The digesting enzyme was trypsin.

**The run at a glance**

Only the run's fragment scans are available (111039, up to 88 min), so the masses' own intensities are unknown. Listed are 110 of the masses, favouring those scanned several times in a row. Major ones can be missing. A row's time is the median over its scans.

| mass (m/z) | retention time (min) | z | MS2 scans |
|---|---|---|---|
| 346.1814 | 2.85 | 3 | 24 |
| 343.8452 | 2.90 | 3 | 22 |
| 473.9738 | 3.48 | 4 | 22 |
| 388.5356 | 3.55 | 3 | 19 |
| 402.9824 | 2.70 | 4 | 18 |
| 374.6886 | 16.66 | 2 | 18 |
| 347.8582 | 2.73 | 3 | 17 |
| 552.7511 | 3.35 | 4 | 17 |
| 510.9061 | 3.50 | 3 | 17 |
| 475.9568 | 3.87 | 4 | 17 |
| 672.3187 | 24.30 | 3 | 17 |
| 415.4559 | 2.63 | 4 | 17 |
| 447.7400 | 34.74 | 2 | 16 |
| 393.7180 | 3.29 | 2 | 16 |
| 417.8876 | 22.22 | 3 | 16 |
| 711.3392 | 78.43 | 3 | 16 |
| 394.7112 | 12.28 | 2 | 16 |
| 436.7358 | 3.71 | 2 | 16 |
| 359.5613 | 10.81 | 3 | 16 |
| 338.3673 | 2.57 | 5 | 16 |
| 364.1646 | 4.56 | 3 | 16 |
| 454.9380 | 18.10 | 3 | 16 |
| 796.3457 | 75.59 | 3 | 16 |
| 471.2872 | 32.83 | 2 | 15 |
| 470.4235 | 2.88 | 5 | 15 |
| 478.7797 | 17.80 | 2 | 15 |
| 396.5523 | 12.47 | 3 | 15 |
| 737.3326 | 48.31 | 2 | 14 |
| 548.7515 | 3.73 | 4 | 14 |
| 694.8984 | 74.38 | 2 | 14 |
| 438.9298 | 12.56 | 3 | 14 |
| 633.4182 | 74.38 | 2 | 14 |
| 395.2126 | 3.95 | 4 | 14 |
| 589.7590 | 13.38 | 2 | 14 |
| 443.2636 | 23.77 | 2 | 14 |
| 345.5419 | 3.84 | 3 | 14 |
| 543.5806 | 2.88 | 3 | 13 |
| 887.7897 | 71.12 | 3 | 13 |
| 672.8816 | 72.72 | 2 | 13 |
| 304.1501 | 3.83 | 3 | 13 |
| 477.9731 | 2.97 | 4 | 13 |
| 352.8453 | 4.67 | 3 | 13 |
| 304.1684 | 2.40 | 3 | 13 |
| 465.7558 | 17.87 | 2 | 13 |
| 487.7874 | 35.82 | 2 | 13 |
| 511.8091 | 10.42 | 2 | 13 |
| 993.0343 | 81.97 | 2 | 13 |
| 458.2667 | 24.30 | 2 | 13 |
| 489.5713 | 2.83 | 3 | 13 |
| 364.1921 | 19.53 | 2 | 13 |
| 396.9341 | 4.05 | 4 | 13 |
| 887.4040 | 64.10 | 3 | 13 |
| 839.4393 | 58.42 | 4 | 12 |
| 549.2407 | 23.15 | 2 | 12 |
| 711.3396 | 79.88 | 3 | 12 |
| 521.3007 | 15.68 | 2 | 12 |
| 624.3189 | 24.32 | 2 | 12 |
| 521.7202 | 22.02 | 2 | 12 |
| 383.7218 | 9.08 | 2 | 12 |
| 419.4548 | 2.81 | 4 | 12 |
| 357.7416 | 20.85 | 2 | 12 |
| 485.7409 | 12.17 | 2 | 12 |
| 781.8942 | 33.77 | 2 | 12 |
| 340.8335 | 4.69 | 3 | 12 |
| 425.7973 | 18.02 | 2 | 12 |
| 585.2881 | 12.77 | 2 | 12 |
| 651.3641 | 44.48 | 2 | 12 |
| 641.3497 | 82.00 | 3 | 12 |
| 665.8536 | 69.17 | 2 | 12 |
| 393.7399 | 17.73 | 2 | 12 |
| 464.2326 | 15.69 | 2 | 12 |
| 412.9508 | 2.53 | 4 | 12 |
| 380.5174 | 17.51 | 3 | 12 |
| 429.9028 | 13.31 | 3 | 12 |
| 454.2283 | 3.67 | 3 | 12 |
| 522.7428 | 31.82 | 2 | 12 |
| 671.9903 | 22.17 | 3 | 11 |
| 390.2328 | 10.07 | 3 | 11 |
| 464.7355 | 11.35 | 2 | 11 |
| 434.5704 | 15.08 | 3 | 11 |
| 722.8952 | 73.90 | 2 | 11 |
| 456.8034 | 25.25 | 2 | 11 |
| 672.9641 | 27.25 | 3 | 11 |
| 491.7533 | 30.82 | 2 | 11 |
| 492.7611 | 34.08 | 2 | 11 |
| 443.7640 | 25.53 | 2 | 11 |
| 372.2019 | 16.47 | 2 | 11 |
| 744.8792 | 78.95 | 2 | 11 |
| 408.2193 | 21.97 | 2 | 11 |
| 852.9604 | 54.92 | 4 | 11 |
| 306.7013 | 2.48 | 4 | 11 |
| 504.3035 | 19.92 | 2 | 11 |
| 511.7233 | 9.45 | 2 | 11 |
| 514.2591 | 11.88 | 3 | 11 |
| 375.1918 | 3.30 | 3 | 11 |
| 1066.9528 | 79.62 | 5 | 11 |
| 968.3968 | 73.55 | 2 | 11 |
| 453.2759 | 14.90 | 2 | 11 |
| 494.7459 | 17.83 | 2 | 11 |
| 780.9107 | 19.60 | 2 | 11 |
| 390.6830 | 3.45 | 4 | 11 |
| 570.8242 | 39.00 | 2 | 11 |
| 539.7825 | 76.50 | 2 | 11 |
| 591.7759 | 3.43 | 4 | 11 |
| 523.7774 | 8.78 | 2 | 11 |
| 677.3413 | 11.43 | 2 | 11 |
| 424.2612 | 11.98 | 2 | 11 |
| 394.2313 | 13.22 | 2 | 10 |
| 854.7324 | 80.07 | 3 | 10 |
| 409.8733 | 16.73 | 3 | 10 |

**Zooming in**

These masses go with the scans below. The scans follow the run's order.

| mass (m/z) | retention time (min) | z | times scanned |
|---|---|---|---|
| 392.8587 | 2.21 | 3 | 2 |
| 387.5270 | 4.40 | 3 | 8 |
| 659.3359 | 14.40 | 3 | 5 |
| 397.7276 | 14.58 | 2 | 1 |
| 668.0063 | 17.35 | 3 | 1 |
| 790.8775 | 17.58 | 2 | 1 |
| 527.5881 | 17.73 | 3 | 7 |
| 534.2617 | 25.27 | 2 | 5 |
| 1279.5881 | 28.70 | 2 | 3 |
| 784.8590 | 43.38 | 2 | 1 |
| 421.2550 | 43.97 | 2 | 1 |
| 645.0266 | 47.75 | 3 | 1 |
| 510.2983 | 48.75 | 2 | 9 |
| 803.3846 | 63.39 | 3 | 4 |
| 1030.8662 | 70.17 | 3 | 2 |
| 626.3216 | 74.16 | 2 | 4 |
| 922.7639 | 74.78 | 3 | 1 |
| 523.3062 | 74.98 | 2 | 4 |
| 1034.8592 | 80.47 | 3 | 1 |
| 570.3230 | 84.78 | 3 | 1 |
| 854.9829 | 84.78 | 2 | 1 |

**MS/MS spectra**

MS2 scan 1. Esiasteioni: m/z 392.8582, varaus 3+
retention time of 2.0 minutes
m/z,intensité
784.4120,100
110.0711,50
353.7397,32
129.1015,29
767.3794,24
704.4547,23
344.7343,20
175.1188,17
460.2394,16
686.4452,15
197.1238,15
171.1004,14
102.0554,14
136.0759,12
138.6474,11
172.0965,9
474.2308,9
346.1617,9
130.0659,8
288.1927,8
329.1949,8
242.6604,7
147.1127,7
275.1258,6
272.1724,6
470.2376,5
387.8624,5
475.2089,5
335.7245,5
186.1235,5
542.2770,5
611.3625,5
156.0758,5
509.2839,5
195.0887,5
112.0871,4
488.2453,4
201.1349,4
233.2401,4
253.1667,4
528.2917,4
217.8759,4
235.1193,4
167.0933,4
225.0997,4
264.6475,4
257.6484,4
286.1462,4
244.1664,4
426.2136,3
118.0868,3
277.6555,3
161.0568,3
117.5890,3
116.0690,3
Potential peptides:
#1 HHAPVM[Oxidation]ESPR (0.98)
Peak labels:
| m/z | ion |
|---|---|
| 102.0554 | immonium E |
| 110.0711 | immonium H |
| 112.0871 | immonium R-NH3 |
| 171.1004 | y3-H2O++ |
| 175.1188 | y1 |
| 272.1724 | y2 |
| 275.1258 | b2 |
| 346.1617 | b3 |
| 470.2376 | y4-H2O |
| 488.2453 | y4 |
| 542.2770 | b5 |

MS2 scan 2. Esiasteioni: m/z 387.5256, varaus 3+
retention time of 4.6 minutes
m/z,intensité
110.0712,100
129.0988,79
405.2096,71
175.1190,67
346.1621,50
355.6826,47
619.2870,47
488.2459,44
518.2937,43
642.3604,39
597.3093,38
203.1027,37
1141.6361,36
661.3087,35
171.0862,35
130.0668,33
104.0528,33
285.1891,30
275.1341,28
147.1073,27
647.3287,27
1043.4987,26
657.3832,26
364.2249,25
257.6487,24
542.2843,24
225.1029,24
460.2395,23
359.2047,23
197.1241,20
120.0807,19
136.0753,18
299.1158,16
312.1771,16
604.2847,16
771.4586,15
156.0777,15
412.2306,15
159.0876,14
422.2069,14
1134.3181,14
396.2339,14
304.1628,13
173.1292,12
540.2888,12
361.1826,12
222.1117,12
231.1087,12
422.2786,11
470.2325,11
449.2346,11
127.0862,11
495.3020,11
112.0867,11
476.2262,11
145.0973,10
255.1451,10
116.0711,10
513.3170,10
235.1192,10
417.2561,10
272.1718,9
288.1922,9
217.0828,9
Relative to scan 1, the neutral mass is about 16.00 Da lighter. Recurring here: that scan's b3, b5, y1, y2 and y4.
Potential peptides:
#1 HHAPVMESPR (0.99)
Peak labels:
| m/z | ion |
|---|---|
| 104.0528 | immonium M |
| 110.0712 | immonium H |
| 112.0867 | immonium R-NH3 |
| 175.1190 | y1 |
| 222.1117 | b4++ |
| 255.1451 | y2-NH3 |
| 272.1718 | y2 |
| 346.1621 | b3 |
| 359.2047 | y3 |
| 470.2325 | y4-H2O |
| 488.2459 | y4 |
| 542.2843 | b5 |
| 619.2870 | y5 |

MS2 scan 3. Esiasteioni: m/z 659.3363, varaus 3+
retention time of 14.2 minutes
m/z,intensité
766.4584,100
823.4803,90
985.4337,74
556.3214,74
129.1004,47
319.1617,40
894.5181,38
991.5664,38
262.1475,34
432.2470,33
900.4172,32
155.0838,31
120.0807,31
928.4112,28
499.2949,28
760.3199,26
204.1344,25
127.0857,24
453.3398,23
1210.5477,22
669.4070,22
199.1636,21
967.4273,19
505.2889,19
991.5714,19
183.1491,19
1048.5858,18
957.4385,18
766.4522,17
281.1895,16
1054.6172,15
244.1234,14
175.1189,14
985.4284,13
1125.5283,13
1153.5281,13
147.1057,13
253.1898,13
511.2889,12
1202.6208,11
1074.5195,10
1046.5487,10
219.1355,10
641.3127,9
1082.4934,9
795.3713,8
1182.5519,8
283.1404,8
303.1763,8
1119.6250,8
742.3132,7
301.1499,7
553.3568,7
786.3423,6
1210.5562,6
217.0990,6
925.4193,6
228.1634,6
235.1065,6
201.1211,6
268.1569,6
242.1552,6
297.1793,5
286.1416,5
Potential peptides:
#1 SGDRGETGPAGPAGPIGPVGAR (0.99)
Peak labels:
| m/z | ion |
|---|---|
| 175.1189 | y1 |
| 283.1404 | GPAG internal |
| 303.1763 | y3 |
| 499.2949 | y5 |
| 556.3214 | y6 |
| 669.4070 | y7 |
| 742.3132 | b8-H2O |
| 760.3199 | b8 |
| 766.4584 | y8 |
| 823.4803 | y9 |
| 894.5181 | y10 |
| 900.4172 | a10 |
| 928.4112 | b10 |
| 957.4385 | a11 |
| 967.4273 | b11-H2O |
| 985.4337 | b11 |
| 991.5664 | y11 |
| 1048.5858 | y12 |
| 1082.4934 | b12 |
| 1119.6250 | y13 |
| 1125.5283 | a13 |
| 1153.5281 | b13 |
| 1182.5519 | a14 |
| 1210.5477 | b14 |

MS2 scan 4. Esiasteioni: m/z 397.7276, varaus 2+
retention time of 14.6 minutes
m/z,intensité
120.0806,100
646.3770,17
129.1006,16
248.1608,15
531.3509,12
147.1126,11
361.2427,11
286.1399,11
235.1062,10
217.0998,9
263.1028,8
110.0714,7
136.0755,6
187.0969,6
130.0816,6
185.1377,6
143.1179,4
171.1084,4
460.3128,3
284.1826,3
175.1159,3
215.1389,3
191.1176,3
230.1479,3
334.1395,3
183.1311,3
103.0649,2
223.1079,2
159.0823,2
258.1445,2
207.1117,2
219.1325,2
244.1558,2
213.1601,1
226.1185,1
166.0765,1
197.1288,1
Potential peptides:
#1 FDAVLTK picked at isotope +1 (0.99)
Peak labels:
| m/z | ion |
|---|---|
| 120.0806 | immonium F |
| 129.1006 | y1-H2O |
| 147.1126 | y1 |
| 197.1288 | LT-H2O internal |
| 213.1601 | VL internal |
| 215.1389 | LT internal |
| 230.1479 | y2-H2O |
| 235.1062 | a2 |
| 248.1608 | y2 |
| 263.1028 | b2 |
| 286.1399 | DAV internal |
| 334.1395 | b3 |
| 361.2427 | y3 |
| 460.3128 | y4 |
| 531.3509 | y5 |
| 646.3770 | y6 |

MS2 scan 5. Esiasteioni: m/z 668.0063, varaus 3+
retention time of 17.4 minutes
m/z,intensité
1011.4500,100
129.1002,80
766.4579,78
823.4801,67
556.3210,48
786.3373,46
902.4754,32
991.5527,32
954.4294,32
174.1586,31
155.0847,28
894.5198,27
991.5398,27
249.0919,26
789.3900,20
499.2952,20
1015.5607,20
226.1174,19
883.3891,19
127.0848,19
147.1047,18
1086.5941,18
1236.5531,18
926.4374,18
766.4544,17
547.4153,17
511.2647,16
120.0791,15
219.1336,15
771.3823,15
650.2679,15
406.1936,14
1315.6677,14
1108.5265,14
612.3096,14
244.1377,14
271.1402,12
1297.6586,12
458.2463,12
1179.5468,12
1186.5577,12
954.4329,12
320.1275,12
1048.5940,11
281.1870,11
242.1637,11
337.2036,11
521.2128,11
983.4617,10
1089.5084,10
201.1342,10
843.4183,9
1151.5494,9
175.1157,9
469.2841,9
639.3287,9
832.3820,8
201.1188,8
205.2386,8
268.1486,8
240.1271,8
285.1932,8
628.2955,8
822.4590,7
Potential peptides: no peptide assigned

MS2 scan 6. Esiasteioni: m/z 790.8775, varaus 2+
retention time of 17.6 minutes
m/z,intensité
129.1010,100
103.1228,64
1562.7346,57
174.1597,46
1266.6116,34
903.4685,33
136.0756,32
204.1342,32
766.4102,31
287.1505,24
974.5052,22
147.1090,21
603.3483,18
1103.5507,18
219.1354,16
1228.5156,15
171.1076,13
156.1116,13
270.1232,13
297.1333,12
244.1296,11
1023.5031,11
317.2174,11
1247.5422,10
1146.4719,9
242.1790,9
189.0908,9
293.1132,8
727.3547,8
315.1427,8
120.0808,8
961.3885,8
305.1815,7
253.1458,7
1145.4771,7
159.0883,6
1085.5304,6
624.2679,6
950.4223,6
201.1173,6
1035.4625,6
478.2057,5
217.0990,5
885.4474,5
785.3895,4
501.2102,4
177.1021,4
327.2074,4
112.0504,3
Potential peptides:
#1 QWYEAHYGQTLGK (0.99)
Peak labels:
| m/z | ion |
|---|---|
| 129.1010 | y1-H2O |
| 136.0756 | immonium Y |
| 204.1342 | y2 |
| 287.1505 | a2 |
| 297.1333 | b2-H2O |
| 315.1427 | b2 |
| 317.2174 | y3 |
| 478.2057 | b3 |
| 501.2102 | YEAH internal |
| 603.3483 | y6 |
| 766.4102 | y7 |
| 885.4474 | y8-H2O |
| 903.4685 | y8 |
| 961.3885 | b7-NH3 |
| 974.5052 | y9 |
| 1085.5304 | y10-H2O |
| 1103.5507 | y10 |
| 1145.4771 | b9-H2O |
| 1146.4719 | b9-NH3 |
| 1266.6116 | y11 |

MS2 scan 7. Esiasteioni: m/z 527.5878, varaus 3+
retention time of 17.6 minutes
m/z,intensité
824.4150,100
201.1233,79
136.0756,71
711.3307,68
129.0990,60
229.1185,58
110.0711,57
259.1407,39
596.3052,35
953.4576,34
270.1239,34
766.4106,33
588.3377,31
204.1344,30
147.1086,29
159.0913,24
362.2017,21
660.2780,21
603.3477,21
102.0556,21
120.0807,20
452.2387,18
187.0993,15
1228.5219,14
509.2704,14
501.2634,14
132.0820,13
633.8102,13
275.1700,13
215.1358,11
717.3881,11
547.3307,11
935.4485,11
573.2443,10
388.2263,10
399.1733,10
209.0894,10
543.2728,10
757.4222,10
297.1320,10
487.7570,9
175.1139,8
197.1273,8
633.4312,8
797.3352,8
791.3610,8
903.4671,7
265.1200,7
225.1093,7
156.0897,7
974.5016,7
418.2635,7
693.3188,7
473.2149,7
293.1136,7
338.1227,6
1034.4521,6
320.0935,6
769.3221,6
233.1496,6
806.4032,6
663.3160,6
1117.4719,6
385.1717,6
Same neutral mass as scan 6, in a different charge state and at about the same time. Recurring here: that scan's y2, y6, y7, y8 and y9.
Potential peptides:
#1 QWYEAHYGQTLGK (0.99)
Peak labels:
| m/z | ion |
|---|---|
| 102.0556 | immonium E |
| 110.0711 | immonium H |
| 136.0756 | immonium Y |
| 159.0913 | immonium W |
| 201.1233 | y4-NH3++ |
| 204.1344 | y2 |
| 297.1320 | b2-H2O |
| 399.1733 | b6-H2O++ |
| 418.2635 | y4 |
| 452.2387 | y8++ |
| 487.7570 | y9++ |
| 543.2728 | y10-H2O++ |
| 573.2443 | b9-H2O++ |
| 603.3477 | y6 |
| 633.8102 | y11++ |
| 660.2780 | b5-H2O |
| 766.4106 | y7 |
| 797.3352 | b6-H2O |
| 903.4671 | y8 |
| 974.5016 | y9 |

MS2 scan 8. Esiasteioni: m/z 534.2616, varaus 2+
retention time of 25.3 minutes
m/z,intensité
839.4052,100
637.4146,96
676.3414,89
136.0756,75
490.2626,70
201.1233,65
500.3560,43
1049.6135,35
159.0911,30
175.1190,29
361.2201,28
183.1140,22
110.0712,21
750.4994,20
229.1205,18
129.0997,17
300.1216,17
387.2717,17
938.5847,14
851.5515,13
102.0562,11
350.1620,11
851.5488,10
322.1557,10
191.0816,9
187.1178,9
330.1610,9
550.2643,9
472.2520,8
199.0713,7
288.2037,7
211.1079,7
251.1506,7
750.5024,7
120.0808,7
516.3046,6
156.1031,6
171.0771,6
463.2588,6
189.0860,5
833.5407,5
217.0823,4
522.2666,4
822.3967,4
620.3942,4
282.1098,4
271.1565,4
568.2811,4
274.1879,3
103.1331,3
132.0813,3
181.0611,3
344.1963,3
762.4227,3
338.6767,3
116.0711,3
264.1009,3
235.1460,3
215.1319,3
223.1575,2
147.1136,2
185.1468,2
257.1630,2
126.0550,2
Potential peptides:
#1 EVYWESVR (0.99)
Peak labels:
| m/z | ion |
|---|---|
| 102.0562 | a1 |
| 136.0756 | immonium Y |
| 159.0911 | immonium W |
| 175.1190 | y1 |
| 189.0860 | ES-CO internal |
| 199.0713 | ES-H2O internal |
| 201.1233 | a2 |
| 211.1079 | b2-H2O |
| 217.0823 | ES internal |
| 229.1205 | b2 |
| 257.1630 | y2-NH3 |
| 274.1879 | y2 |
| 330.1610 | y5-NH3++ |
| 338.6767 | y5++ |
| 344.1963 | y3-NH3 |
| 361.2201 | y3 |
| 472.2520 | y4-H2O |
| 490.2626 | y4 |
| 676.3414 | y5 |
| 839.4052 | y6 |

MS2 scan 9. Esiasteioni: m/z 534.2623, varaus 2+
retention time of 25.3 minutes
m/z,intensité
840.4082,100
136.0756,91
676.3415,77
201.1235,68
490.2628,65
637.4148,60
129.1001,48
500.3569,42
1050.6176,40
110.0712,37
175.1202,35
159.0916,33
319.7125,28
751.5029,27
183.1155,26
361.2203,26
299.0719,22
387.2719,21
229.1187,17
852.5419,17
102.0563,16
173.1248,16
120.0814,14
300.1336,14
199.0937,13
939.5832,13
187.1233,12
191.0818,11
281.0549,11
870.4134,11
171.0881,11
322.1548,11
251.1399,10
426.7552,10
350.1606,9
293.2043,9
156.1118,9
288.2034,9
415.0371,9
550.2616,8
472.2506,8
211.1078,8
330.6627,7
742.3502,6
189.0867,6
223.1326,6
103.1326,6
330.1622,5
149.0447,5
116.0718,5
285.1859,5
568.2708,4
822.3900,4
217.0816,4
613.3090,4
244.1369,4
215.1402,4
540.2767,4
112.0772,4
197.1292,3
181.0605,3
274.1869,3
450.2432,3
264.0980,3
The same precursor as scan 8 and at about the same time. The peaks in common include that scan's b2, y1, y2, y3, y4 and y5.
Potential peptides:
#1 EVYWESVR (0.99)
Peak labels:
| m/z | ion |
|---|---|
| 102.0563 | a1 |
| 136.0756 | immonium Y |
| 159.0916 | immonium W |
| 175.1202 | y1 |
| 201.1235 | a2 |
| 211.1078 | b2-H2O |
| 229.1187 | b2 |
| 274.1869 | y2 |
| 330.1622 | y5-NH3++ |
| 361.2203 | y3 |
| 472.2506 | y4-H2O |
| 490.2628 | y4 |
| 676.3415 | y5 |

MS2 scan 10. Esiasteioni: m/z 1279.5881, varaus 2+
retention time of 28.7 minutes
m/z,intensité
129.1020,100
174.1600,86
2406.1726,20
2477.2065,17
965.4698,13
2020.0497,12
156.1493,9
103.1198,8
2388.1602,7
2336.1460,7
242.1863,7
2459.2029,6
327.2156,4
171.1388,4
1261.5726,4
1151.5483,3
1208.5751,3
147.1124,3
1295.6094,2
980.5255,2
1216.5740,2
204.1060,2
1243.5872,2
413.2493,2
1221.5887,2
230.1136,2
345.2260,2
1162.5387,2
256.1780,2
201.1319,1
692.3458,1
Potential peptides: none found

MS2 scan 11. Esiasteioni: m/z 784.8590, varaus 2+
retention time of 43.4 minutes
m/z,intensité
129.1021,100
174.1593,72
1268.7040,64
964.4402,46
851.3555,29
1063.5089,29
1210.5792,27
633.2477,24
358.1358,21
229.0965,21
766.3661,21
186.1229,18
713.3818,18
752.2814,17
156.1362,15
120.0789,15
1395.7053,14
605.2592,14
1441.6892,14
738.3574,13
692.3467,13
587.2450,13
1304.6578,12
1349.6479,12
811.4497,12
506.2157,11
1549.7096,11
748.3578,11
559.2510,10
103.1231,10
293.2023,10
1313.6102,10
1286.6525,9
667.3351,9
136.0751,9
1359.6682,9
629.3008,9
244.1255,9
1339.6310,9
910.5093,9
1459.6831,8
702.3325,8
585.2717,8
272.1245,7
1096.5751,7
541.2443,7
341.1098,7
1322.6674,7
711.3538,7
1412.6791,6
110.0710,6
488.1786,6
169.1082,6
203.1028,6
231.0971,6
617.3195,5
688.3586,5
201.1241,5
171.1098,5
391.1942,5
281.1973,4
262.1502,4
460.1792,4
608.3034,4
Potential peptides:
#1 NNEFVIVMDDESR picked at isotope +1 (0.99)
Peak labels:
| m/z | ion |
|---|---|
| 120.0789 | immonium F |
| 229.0965 | b2 |
| 262.1502 | y2 |
| 341.1098 | b3-NH3 |
| 358.1358 | b3 |
| 391.1942 | y3 |
| 488.1786 | b4-NH3 |
| 506.2157 | y4 |
| 587.2450 | b5-NH3 |
| 752.2814 | y6 |
| 851.3555 | y7 |
| 964.4402 | y8 |
| 1063.5089 | y9 |
| 1210.5792 | y10 |
| 1339.6310 | y11 |

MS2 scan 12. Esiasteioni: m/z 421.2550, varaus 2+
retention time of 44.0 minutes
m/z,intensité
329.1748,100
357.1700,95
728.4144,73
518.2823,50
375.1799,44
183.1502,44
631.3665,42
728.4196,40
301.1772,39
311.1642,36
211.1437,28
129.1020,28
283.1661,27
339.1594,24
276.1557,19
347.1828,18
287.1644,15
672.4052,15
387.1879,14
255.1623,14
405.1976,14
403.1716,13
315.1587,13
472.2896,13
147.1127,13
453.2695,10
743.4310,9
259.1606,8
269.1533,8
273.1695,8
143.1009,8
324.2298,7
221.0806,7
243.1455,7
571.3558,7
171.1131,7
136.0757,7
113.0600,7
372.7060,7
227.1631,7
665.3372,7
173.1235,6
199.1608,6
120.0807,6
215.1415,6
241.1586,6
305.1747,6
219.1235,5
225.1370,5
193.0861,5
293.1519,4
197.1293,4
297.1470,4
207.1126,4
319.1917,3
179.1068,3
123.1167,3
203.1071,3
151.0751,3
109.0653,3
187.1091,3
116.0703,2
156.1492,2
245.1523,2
Potential peptides:
#1 LPLEIEK (0.30)
#2 LPLELEK (0.30)
#3 IPIELEK (0.30)
Peak labels under the best match:
| m/z | ion |
|---|---|
| 129.1020 | y1-H2O |
| 147.1127 | y1 |
| 183.1502 | a2 |
| 211.1437 | b2 |
| 276.1557 | y2 |
| 324.2298 | b3 |
| 453.2695 | b4 |
| 518.2823 | y4 |
| 631.3665 | y5 |
| 728.4196 | y6 |

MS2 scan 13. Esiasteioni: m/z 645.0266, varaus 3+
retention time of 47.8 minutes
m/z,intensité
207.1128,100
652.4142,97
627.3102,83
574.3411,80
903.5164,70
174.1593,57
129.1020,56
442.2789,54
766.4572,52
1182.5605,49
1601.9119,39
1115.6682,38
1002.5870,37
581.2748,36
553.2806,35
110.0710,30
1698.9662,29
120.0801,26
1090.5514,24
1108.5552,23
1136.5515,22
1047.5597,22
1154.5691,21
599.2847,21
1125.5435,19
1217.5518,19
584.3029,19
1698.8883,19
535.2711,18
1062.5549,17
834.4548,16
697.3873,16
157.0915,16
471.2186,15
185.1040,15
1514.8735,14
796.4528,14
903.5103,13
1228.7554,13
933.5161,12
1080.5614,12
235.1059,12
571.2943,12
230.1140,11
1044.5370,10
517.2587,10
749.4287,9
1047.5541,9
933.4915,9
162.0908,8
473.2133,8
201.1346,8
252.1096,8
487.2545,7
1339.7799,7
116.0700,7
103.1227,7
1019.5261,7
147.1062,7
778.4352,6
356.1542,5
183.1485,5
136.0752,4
Potential peptides:
#1 SFPSGTQILVHNPIPLGR (0.99)
Peak labels:
| m/z | ion |
|---|---|
| 110.0710 | immonium H |
| 120.0801 | immonium F |
| 207.1128 | a2 |
| 230.1140 | TQ internal |
| 235.1059 | b2 |
| 252.1096 | HN internal |
| 442.2789 | y4 |
| 471.2186 | PSGTQ internal |
| 584.3029 | PSGTQI internal |
| 652.4142 | y6 |
| 749.4287 | y7-NH3 |
| 766.4572 | y7 |
| 903.5164 | y8 |
| 1002.5870 | y9 |
| 1115.6682 | y10 |
| 1228.7554 | y11 |
| 1339.7799 | y12-NH3 |
| 1514.8735 | y14 |
| 1601.9119 | y15 |
| 1698.9662 | y16 |

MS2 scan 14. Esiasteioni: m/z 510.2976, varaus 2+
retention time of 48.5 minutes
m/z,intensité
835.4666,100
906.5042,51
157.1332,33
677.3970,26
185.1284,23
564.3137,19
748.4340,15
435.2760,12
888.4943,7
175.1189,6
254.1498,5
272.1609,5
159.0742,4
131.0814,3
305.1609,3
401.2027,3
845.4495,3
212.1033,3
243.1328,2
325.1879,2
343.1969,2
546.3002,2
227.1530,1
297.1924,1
Potential peptides:
#1 IASALEIFR (0.99)
Peak labels:
| m/z | ion |
|---|---|
| 157.1332 | a2 |
| 175.1189 | y1 |
| 185.1284 | b2 |
| 243.1328 | LE internal |
| 254.1498 | b3-H2O |
| 272.1609 | b3 |
| 305.1609 | y2-NH3 |
| 325.1879 | b4-H2O |
| 343.1969 | b4 |
| 401.2027 | SALE internal |
| 435.2760 | y3 |
| 546.3002 | y4-H2O |
| 564.3137 | y4 |
| 677.3970 | y5 |
| 748.4340 | y6 |
| 835.4666 | y7 |
| 888.4943 | y8-H2O |
| 906.5042 | y8 |

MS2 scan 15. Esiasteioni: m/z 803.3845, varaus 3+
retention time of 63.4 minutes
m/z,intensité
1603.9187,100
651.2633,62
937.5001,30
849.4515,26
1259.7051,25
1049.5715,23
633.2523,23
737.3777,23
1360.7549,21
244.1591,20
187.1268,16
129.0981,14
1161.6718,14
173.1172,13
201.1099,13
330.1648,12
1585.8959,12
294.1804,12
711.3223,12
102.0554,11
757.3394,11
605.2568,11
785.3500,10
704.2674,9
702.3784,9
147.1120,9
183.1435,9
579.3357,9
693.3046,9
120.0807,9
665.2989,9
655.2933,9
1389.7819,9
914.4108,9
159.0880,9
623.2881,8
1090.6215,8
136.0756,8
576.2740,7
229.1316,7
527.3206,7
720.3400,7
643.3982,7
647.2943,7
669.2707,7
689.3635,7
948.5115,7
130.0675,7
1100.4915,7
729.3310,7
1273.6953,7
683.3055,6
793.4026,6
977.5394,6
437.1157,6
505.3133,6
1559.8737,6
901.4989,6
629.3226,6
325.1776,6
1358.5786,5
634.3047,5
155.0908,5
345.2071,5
Potential peptides:
#1 AEGTETDPLADEELSINDTIFK (0.90)
Peak labels:
| m/z | ion |
|---|---|
| 102.0554 | immonium E |
| 120.0807 | immonium F |
| 147.1120 | y1 |
| 294.1804 | y2 |
| 704.2674 | b7 |
| 737.3777 | y6 |
| 914.4108 | b9 |
| 937.5001 | y8 |
| 1100.4915 | b11 |
| 1358.5786 | b13 |

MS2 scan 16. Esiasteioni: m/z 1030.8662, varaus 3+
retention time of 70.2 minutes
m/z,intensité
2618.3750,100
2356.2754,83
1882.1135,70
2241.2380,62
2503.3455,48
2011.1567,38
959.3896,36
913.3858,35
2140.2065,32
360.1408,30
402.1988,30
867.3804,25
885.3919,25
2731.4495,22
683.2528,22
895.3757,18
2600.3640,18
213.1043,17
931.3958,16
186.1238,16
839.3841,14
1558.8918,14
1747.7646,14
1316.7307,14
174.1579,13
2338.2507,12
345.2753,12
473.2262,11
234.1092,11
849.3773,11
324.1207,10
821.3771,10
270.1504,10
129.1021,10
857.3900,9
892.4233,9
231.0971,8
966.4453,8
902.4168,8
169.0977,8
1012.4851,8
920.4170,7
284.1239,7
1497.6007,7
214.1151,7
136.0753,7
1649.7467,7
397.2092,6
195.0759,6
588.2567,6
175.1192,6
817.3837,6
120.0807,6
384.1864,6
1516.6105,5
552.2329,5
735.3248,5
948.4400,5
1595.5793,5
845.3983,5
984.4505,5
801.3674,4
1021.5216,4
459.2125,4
Potential peptides:
#1 [Acetyl]-STEIDFDTEEPLITTVRPLTNSTITVR (0.90)
Peak labels:
| m/z | ion |
|---|---|
| 120.0807 | immonium F |
| 175.1192 | y1 |
| 231.0971 | b2 |
| 360.1408 | b3 |
| 459.2125 | TEID internal |
| 473.2262 | b4 |
| 588.2567 | b5 |
| 735.3248 | b6 |
| 1558.8918 | y14 |
| 1882.1135 | y17 |
| 2011.1567 | y18 |
| 2140.2065 | y19 |
| 2241.2380 | y20 |
| 2338.2507 | y21-H2O |
| 2356.2754 | y21 |
| 2503.3455 | y22 |
| 2600.3640 | y23-H2O |
| 2618.3750 | y23 |
| 2731.4495 | y24 |

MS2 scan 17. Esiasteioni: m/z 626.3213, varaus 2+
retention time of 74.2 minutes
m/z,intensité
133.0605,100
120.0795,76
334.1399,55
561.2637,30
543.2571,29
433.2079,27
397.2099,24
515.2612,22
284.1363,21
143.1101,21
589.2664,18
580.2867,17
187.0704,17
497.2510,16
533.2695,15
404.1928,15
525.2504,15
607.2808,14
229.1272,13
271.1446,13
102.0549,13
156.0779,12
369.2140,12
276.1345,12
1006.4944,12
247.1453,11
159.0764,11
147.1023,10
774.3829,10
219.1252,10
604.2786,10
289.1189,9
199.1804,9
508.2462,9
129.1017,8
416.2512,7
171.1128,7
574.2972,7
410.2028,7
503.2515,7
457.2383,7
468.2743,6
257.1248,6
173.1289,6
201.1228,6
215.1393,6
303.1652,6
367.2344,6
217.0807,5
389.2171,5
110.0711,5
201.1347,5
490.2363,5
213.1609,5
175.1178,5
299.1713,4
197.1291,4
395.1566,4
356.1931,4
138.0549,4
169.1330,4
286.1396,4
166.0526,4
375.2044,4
Potential peptides:
#1 DAFVFQQLGIN (0.99)
Peak labels:
| m/z | ion |
|---|---|
| 120.0795 | immonium F |
| 133.0605 | y1 |
| 159.0764 | a2 |
| 187.0704 | b2 |
| 286.1396 | y3-NH3 |
| 299.1713 | QLG internal |
| 303.1652 | y3 |
| 334.1399 | b3 |
| 375.2044 | VFQ internal |
| 404.1928 | FQQ internal |
| 416.2512 | y4 |
| 433.2079 | b4 |
| 580.2867 | b5 |
| 1006.4944 | b9 |

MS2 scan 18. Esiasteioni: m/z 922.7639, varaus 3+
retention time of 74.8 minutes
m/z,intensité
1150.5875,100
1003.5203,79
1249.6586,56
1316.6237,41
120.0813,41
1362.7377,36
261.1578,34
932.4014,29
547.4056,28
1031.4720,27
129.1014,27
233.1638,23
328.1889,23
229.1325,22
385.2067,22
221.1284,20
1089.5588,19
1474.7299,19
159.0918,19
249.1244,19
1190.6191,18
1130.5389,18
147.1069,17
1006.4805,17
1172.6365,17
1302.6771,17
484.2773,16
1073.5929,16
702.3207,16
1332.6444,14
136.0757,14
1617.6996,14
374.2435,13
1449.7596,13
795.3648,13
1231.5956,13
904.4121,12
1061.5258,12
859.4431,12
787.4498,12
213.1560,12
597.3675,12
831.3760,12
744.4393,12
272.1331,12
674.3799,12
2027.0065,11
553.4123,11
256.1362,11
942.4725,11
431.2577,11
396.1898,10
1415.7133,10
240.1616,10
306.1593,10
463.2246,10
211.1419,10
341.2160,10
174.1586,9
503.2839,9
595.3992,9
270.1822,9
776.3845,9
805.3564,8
Potential peptides:
#1 WFDDSWNNLIAATTVVTESHDTSR picked at isotope +1 (0.75)
#2 WFDDSWNN[Deamidated]LIAATTVVTESHDTSR (0.10)
#3 WFDDSWN[Deamidated]NLIAATTVVTESHDTSR (0.05)
Peak labels under the best match:
| m/z | ion |
|---|---|
| 120.0813 | immonium F |
| 159.0918 | immonium W |
| 306.1593 | a2 |
| 702.3207 | y6 |
| 932.4014 | y8 |
| 1031.4720 | y9 |
| 1130.5389 | y10 |
| 1231.5956 | y11 |
| 1332.6444 | y12 |
| 1474.7299 | y14 |

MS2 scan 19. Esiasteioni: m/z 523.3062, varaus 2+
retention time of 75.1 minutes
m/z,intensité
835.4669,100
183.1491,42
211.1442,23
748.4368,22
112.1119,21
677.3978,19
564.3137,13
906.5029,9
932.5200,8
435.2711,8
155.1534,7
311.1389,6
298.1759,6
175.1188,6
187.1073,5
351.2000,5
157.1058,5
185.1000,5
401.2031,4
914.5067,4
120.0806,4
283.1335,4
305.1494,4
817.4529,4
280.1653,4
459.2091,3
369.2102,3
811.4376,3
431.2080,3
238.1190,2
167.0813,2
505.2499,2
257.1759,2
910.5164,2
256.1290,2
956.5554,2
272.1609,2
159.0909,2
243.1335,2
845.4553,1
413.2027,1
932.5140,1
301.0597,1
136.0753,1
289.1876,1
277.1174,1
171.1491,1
Relative to scan 14, the neutral mass is about 26.02 Da heavier. The peaks in common include that scan's y1, y3, y4, y5, y6, y7 and y8. Shifted by that mass: scan 14's b2 to 211.1442, b3 to 298.1759, b4 to 369.2102.
Potential peptides:
#1 [Delta:H(2)C(2)]-IASALEIFR (0.55)
#2 something unlisted (0.45)
Peak labels:
| m/z | ion |
|---|---|
| 112.1119 | a1 |
| 120.0806 | immonium F |
| 175.1188 | y1 |
| 183.1491 | a2 |
| 211.1442 | b2 |
| 243.1335 | LE internal |
| 272.1609 | SAL internal |
| 280.1653 | b3-H2O |
| 298.1759 | b3 |
| 351.2000 | b4-H2O |
| 369.2102 | b4 |
| 401.2031 | SALE internal |
| 435.2711 | y3 |
| 564.3137 | y4 |
| 677.3978 | y5 |
| 748.4368 | y6 |
| 817.4529 | y7-H2O |
| 835.4669 | y7 |
| 906.5029 | y8 |

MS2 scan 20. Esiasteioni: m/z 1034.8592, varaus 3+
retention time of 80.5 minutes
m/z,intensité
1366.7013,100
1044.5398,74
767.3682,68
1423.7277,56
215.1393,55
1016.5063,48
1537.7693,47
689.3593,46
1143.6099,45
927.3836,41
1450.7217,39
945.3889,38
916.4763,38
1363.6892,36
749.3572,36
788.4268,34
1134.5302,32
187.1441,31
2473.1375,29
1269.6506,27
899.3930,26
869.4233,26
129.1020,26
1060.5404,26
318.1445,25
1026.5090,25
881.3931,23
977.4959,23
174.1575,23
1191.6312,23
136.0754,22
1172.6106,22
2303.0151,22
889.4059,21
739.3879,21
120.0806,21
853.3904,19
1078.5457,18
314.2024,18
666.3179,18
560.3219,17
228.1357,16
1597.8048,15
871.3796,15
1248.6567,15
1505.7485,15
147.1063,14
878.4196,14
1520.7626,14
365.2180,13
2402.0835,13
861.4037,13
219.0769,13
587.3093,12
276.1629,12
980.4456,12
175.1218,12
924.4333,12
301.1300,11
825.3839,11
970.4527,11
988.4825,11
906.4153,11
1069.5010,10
Potential peptides:
#1 THLQDATPLTLGQEFSGYVQQVENGITR (0.99)
Peak labels:
| m/z | ion |
|---|---|
| 120.0806 | immonium F |
| 136.0754 | immonium Y |
| 175.1218 | y1 |
| 187.1441 | LT-CO internal |
| 215.1393 | LT internal |
| 228.1357 | VQ internal |
| 276.1629 | y2 |
| 560.3219 | y5 |
| 587.3093 | b11-H2O++ |
| 666.3179 | b6 |
| 689.3593 | y6 |
| 749.3572 | b7-H2O |
| 767.3682 | b7 |
| 788.4268 | y7 |
| 916.4763 | y8 |
| 977.4959 | b9 |
| 1044.5398 | y9 |
| 1060.5404 | b10-H2O |
| 1078.5457 | b10 |
| 1143.6099 | y10 |
| 1191.6312 | b11 |
| 1248.6567 | b12 |
| 1363.6892 | y12 |
| 1423.7277 | y26-H2O++ |
| 1450.7217 | y13 |
| 1505.7485 | b14 |
| 1597.8048 | y14 |

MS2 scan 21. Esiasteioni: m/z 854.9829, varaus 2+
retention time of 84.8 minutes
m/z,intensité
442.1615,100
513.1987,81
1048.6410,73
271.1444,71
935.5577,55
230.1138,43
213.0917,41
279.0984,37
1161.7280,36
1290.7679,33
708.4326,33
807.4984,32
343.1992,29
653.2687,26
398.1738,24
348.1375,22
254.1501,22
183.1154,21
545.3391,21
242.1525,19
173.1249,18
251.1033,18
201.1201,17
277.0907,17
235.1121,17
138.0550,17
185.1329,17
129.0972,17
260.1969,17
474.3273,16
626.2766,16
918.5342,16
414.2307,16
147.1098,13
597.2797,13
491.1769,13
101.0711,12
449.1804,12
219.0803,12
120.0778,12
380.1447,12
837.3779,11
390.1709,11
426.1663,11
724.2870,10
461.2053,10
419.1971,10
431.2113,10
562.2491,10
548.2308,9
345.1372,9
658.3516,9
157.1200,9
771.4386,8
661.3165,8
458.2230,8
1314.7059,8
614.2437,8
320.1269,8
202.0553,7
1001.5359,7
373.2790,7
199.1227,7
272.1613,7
Potential peptides:
#1 VTAM[Oxidation]ELLQVYATILK (0.99)
Peak labels:
| m/z | ion |
|---|---|
| 101.0711 | immonium Q |
| 183.1154 | b2-H2O |
| 201.1201 | b2 |
| 254.1501 | b3-H2O |
| 260.1969 | y2 |
| 272.1613 | b3 |
| 320.1269 | TAM[Oxidation] internal |
| 373.2790 | y3 |
| 390.1709 | M[Oxidation]EL internal |
| 419.1971 | b4 |
| 461.2053 | AM[Oxidation]EL internal |
| 474.3273 | y4 |
| 661.3165 | b6 |
| 708.4326 | y6 |
| 807.4984 | y7 |
| 918.5342 | y8-NH3 |
| 935.5577 | y8 |
| 1001.5359 | b9 |
| 1048.6410 | y9 |
| 1161.7280 | y10 |
| 1290.7679 | y11 |

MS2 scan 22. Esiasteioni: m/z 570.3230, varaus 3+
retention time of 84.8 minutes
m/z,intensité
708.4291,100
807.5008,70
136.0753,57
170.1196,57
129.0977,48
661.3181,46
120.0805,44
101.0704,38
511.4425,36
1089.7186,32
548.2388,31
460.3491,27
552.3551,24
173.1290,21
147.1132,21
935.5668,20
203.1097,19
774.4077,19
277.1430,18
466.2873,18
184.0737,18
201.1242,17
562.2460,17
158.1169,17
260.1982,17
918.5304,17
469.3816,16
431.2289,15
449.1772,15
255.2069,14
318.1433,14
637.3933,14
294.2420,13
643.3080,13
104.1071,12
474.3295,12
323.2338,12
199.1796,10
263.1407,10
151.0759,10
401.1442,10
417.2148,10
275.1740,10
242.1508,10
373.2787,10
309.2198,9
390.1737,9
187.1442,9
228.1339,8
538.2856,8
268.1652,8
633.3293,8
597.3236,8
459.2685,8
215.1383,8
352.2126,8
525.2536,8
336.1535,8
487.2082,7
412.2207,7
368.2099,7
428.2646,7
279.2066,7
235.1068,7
Same neutral mass as scan 21, in a different charge state and at about the same time. The peaks in common include scan 21's b2, b6, y2, y3, y4, y6, y7 and y8.
Potential peptides:
#1 VTAM[Oxidation]ELLQVYATILK (0.98)
Peak labels:
| m/z | ion |
|---|---|
| 101.0704 | immonium Q |
| 136.0753 | immonium Y |
| 147.1132 | y1 |
| 173.1290 | a2 |
| 187.1442 | y3++ |
| 201.1242 | b2 |
| 260.1982 | y2 |
| 318.1433 | YAT-H2O internal |
| 336.1535 | YAT internal |
| 373.2787 | y3 |
| 474.3295 | y4 |
| 548.2388 | b5 |
| 597.3236 | b6-CH4SO |
| 633.3293 | a6 |
| 643.3080 | b6-H2O |
| 661.3181 | b6 |
| 708.4291 | y6 |
| 774.4077 | b7 |
| 807.5008 | y7 |
| 918.5304 | y8-NH3 |
| 935.5668 | y8 |

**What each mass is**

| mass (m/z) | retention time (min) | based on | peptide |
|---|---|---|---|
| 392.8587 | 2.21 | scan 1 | HHAPVM[Oxidation]ESPR |
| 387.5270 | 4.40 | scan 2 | HHAPVMESPR |
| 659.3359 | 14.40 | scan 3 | SGDRGETGPAGPAGPIGPVGAR |
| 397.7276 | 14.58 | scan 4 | FDAVLTK picked at isotope +1 |
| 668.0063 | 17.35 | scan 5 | unknown |
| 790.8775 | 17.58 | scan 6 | QWYEAHYGQTLGK |
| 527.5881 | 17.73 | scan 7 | QWYEAHYGQTLGK |
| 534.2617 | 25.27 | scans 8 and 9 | EVYWESVR |
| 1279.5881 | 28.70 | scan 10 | unknown |
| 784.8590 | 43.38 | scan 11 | NNEFVIVMDDESR picked at isotope +1 |
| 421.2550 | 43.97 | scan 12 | LPLEIEK (I or L uncertain) |
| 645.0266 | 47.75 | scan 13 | SFPSGTQILVHNPIPLGR |
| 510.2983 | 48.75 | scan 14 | IASALEIFR |
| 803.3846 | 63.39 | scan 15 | AEGTETDPLADEELSINDTIFK |
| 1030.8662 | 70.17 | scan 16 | [Acetyl]-STEIDFDTEEPLITTVRPLTNSTITVR |
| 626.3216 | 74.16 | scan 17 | DAFVFQQLGIN |
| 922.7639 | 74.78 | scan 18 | WFDDSWNNLIAATTVVTESHDTSR picked at isotope +1 (uncertain) |
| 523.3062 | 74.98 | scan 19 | [Delta:H(2)C(2)]-IASALEIFR (uncertain) |
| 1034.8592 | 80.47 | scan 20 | THLQDATPLTLGQEFSGYVQQVENGITR |
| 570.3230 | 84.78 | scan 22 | VTAM[Oxidation]ELLQVYATILK |
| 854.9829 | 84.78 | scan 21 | VTAM[Oxidation]ELLQVYATILK |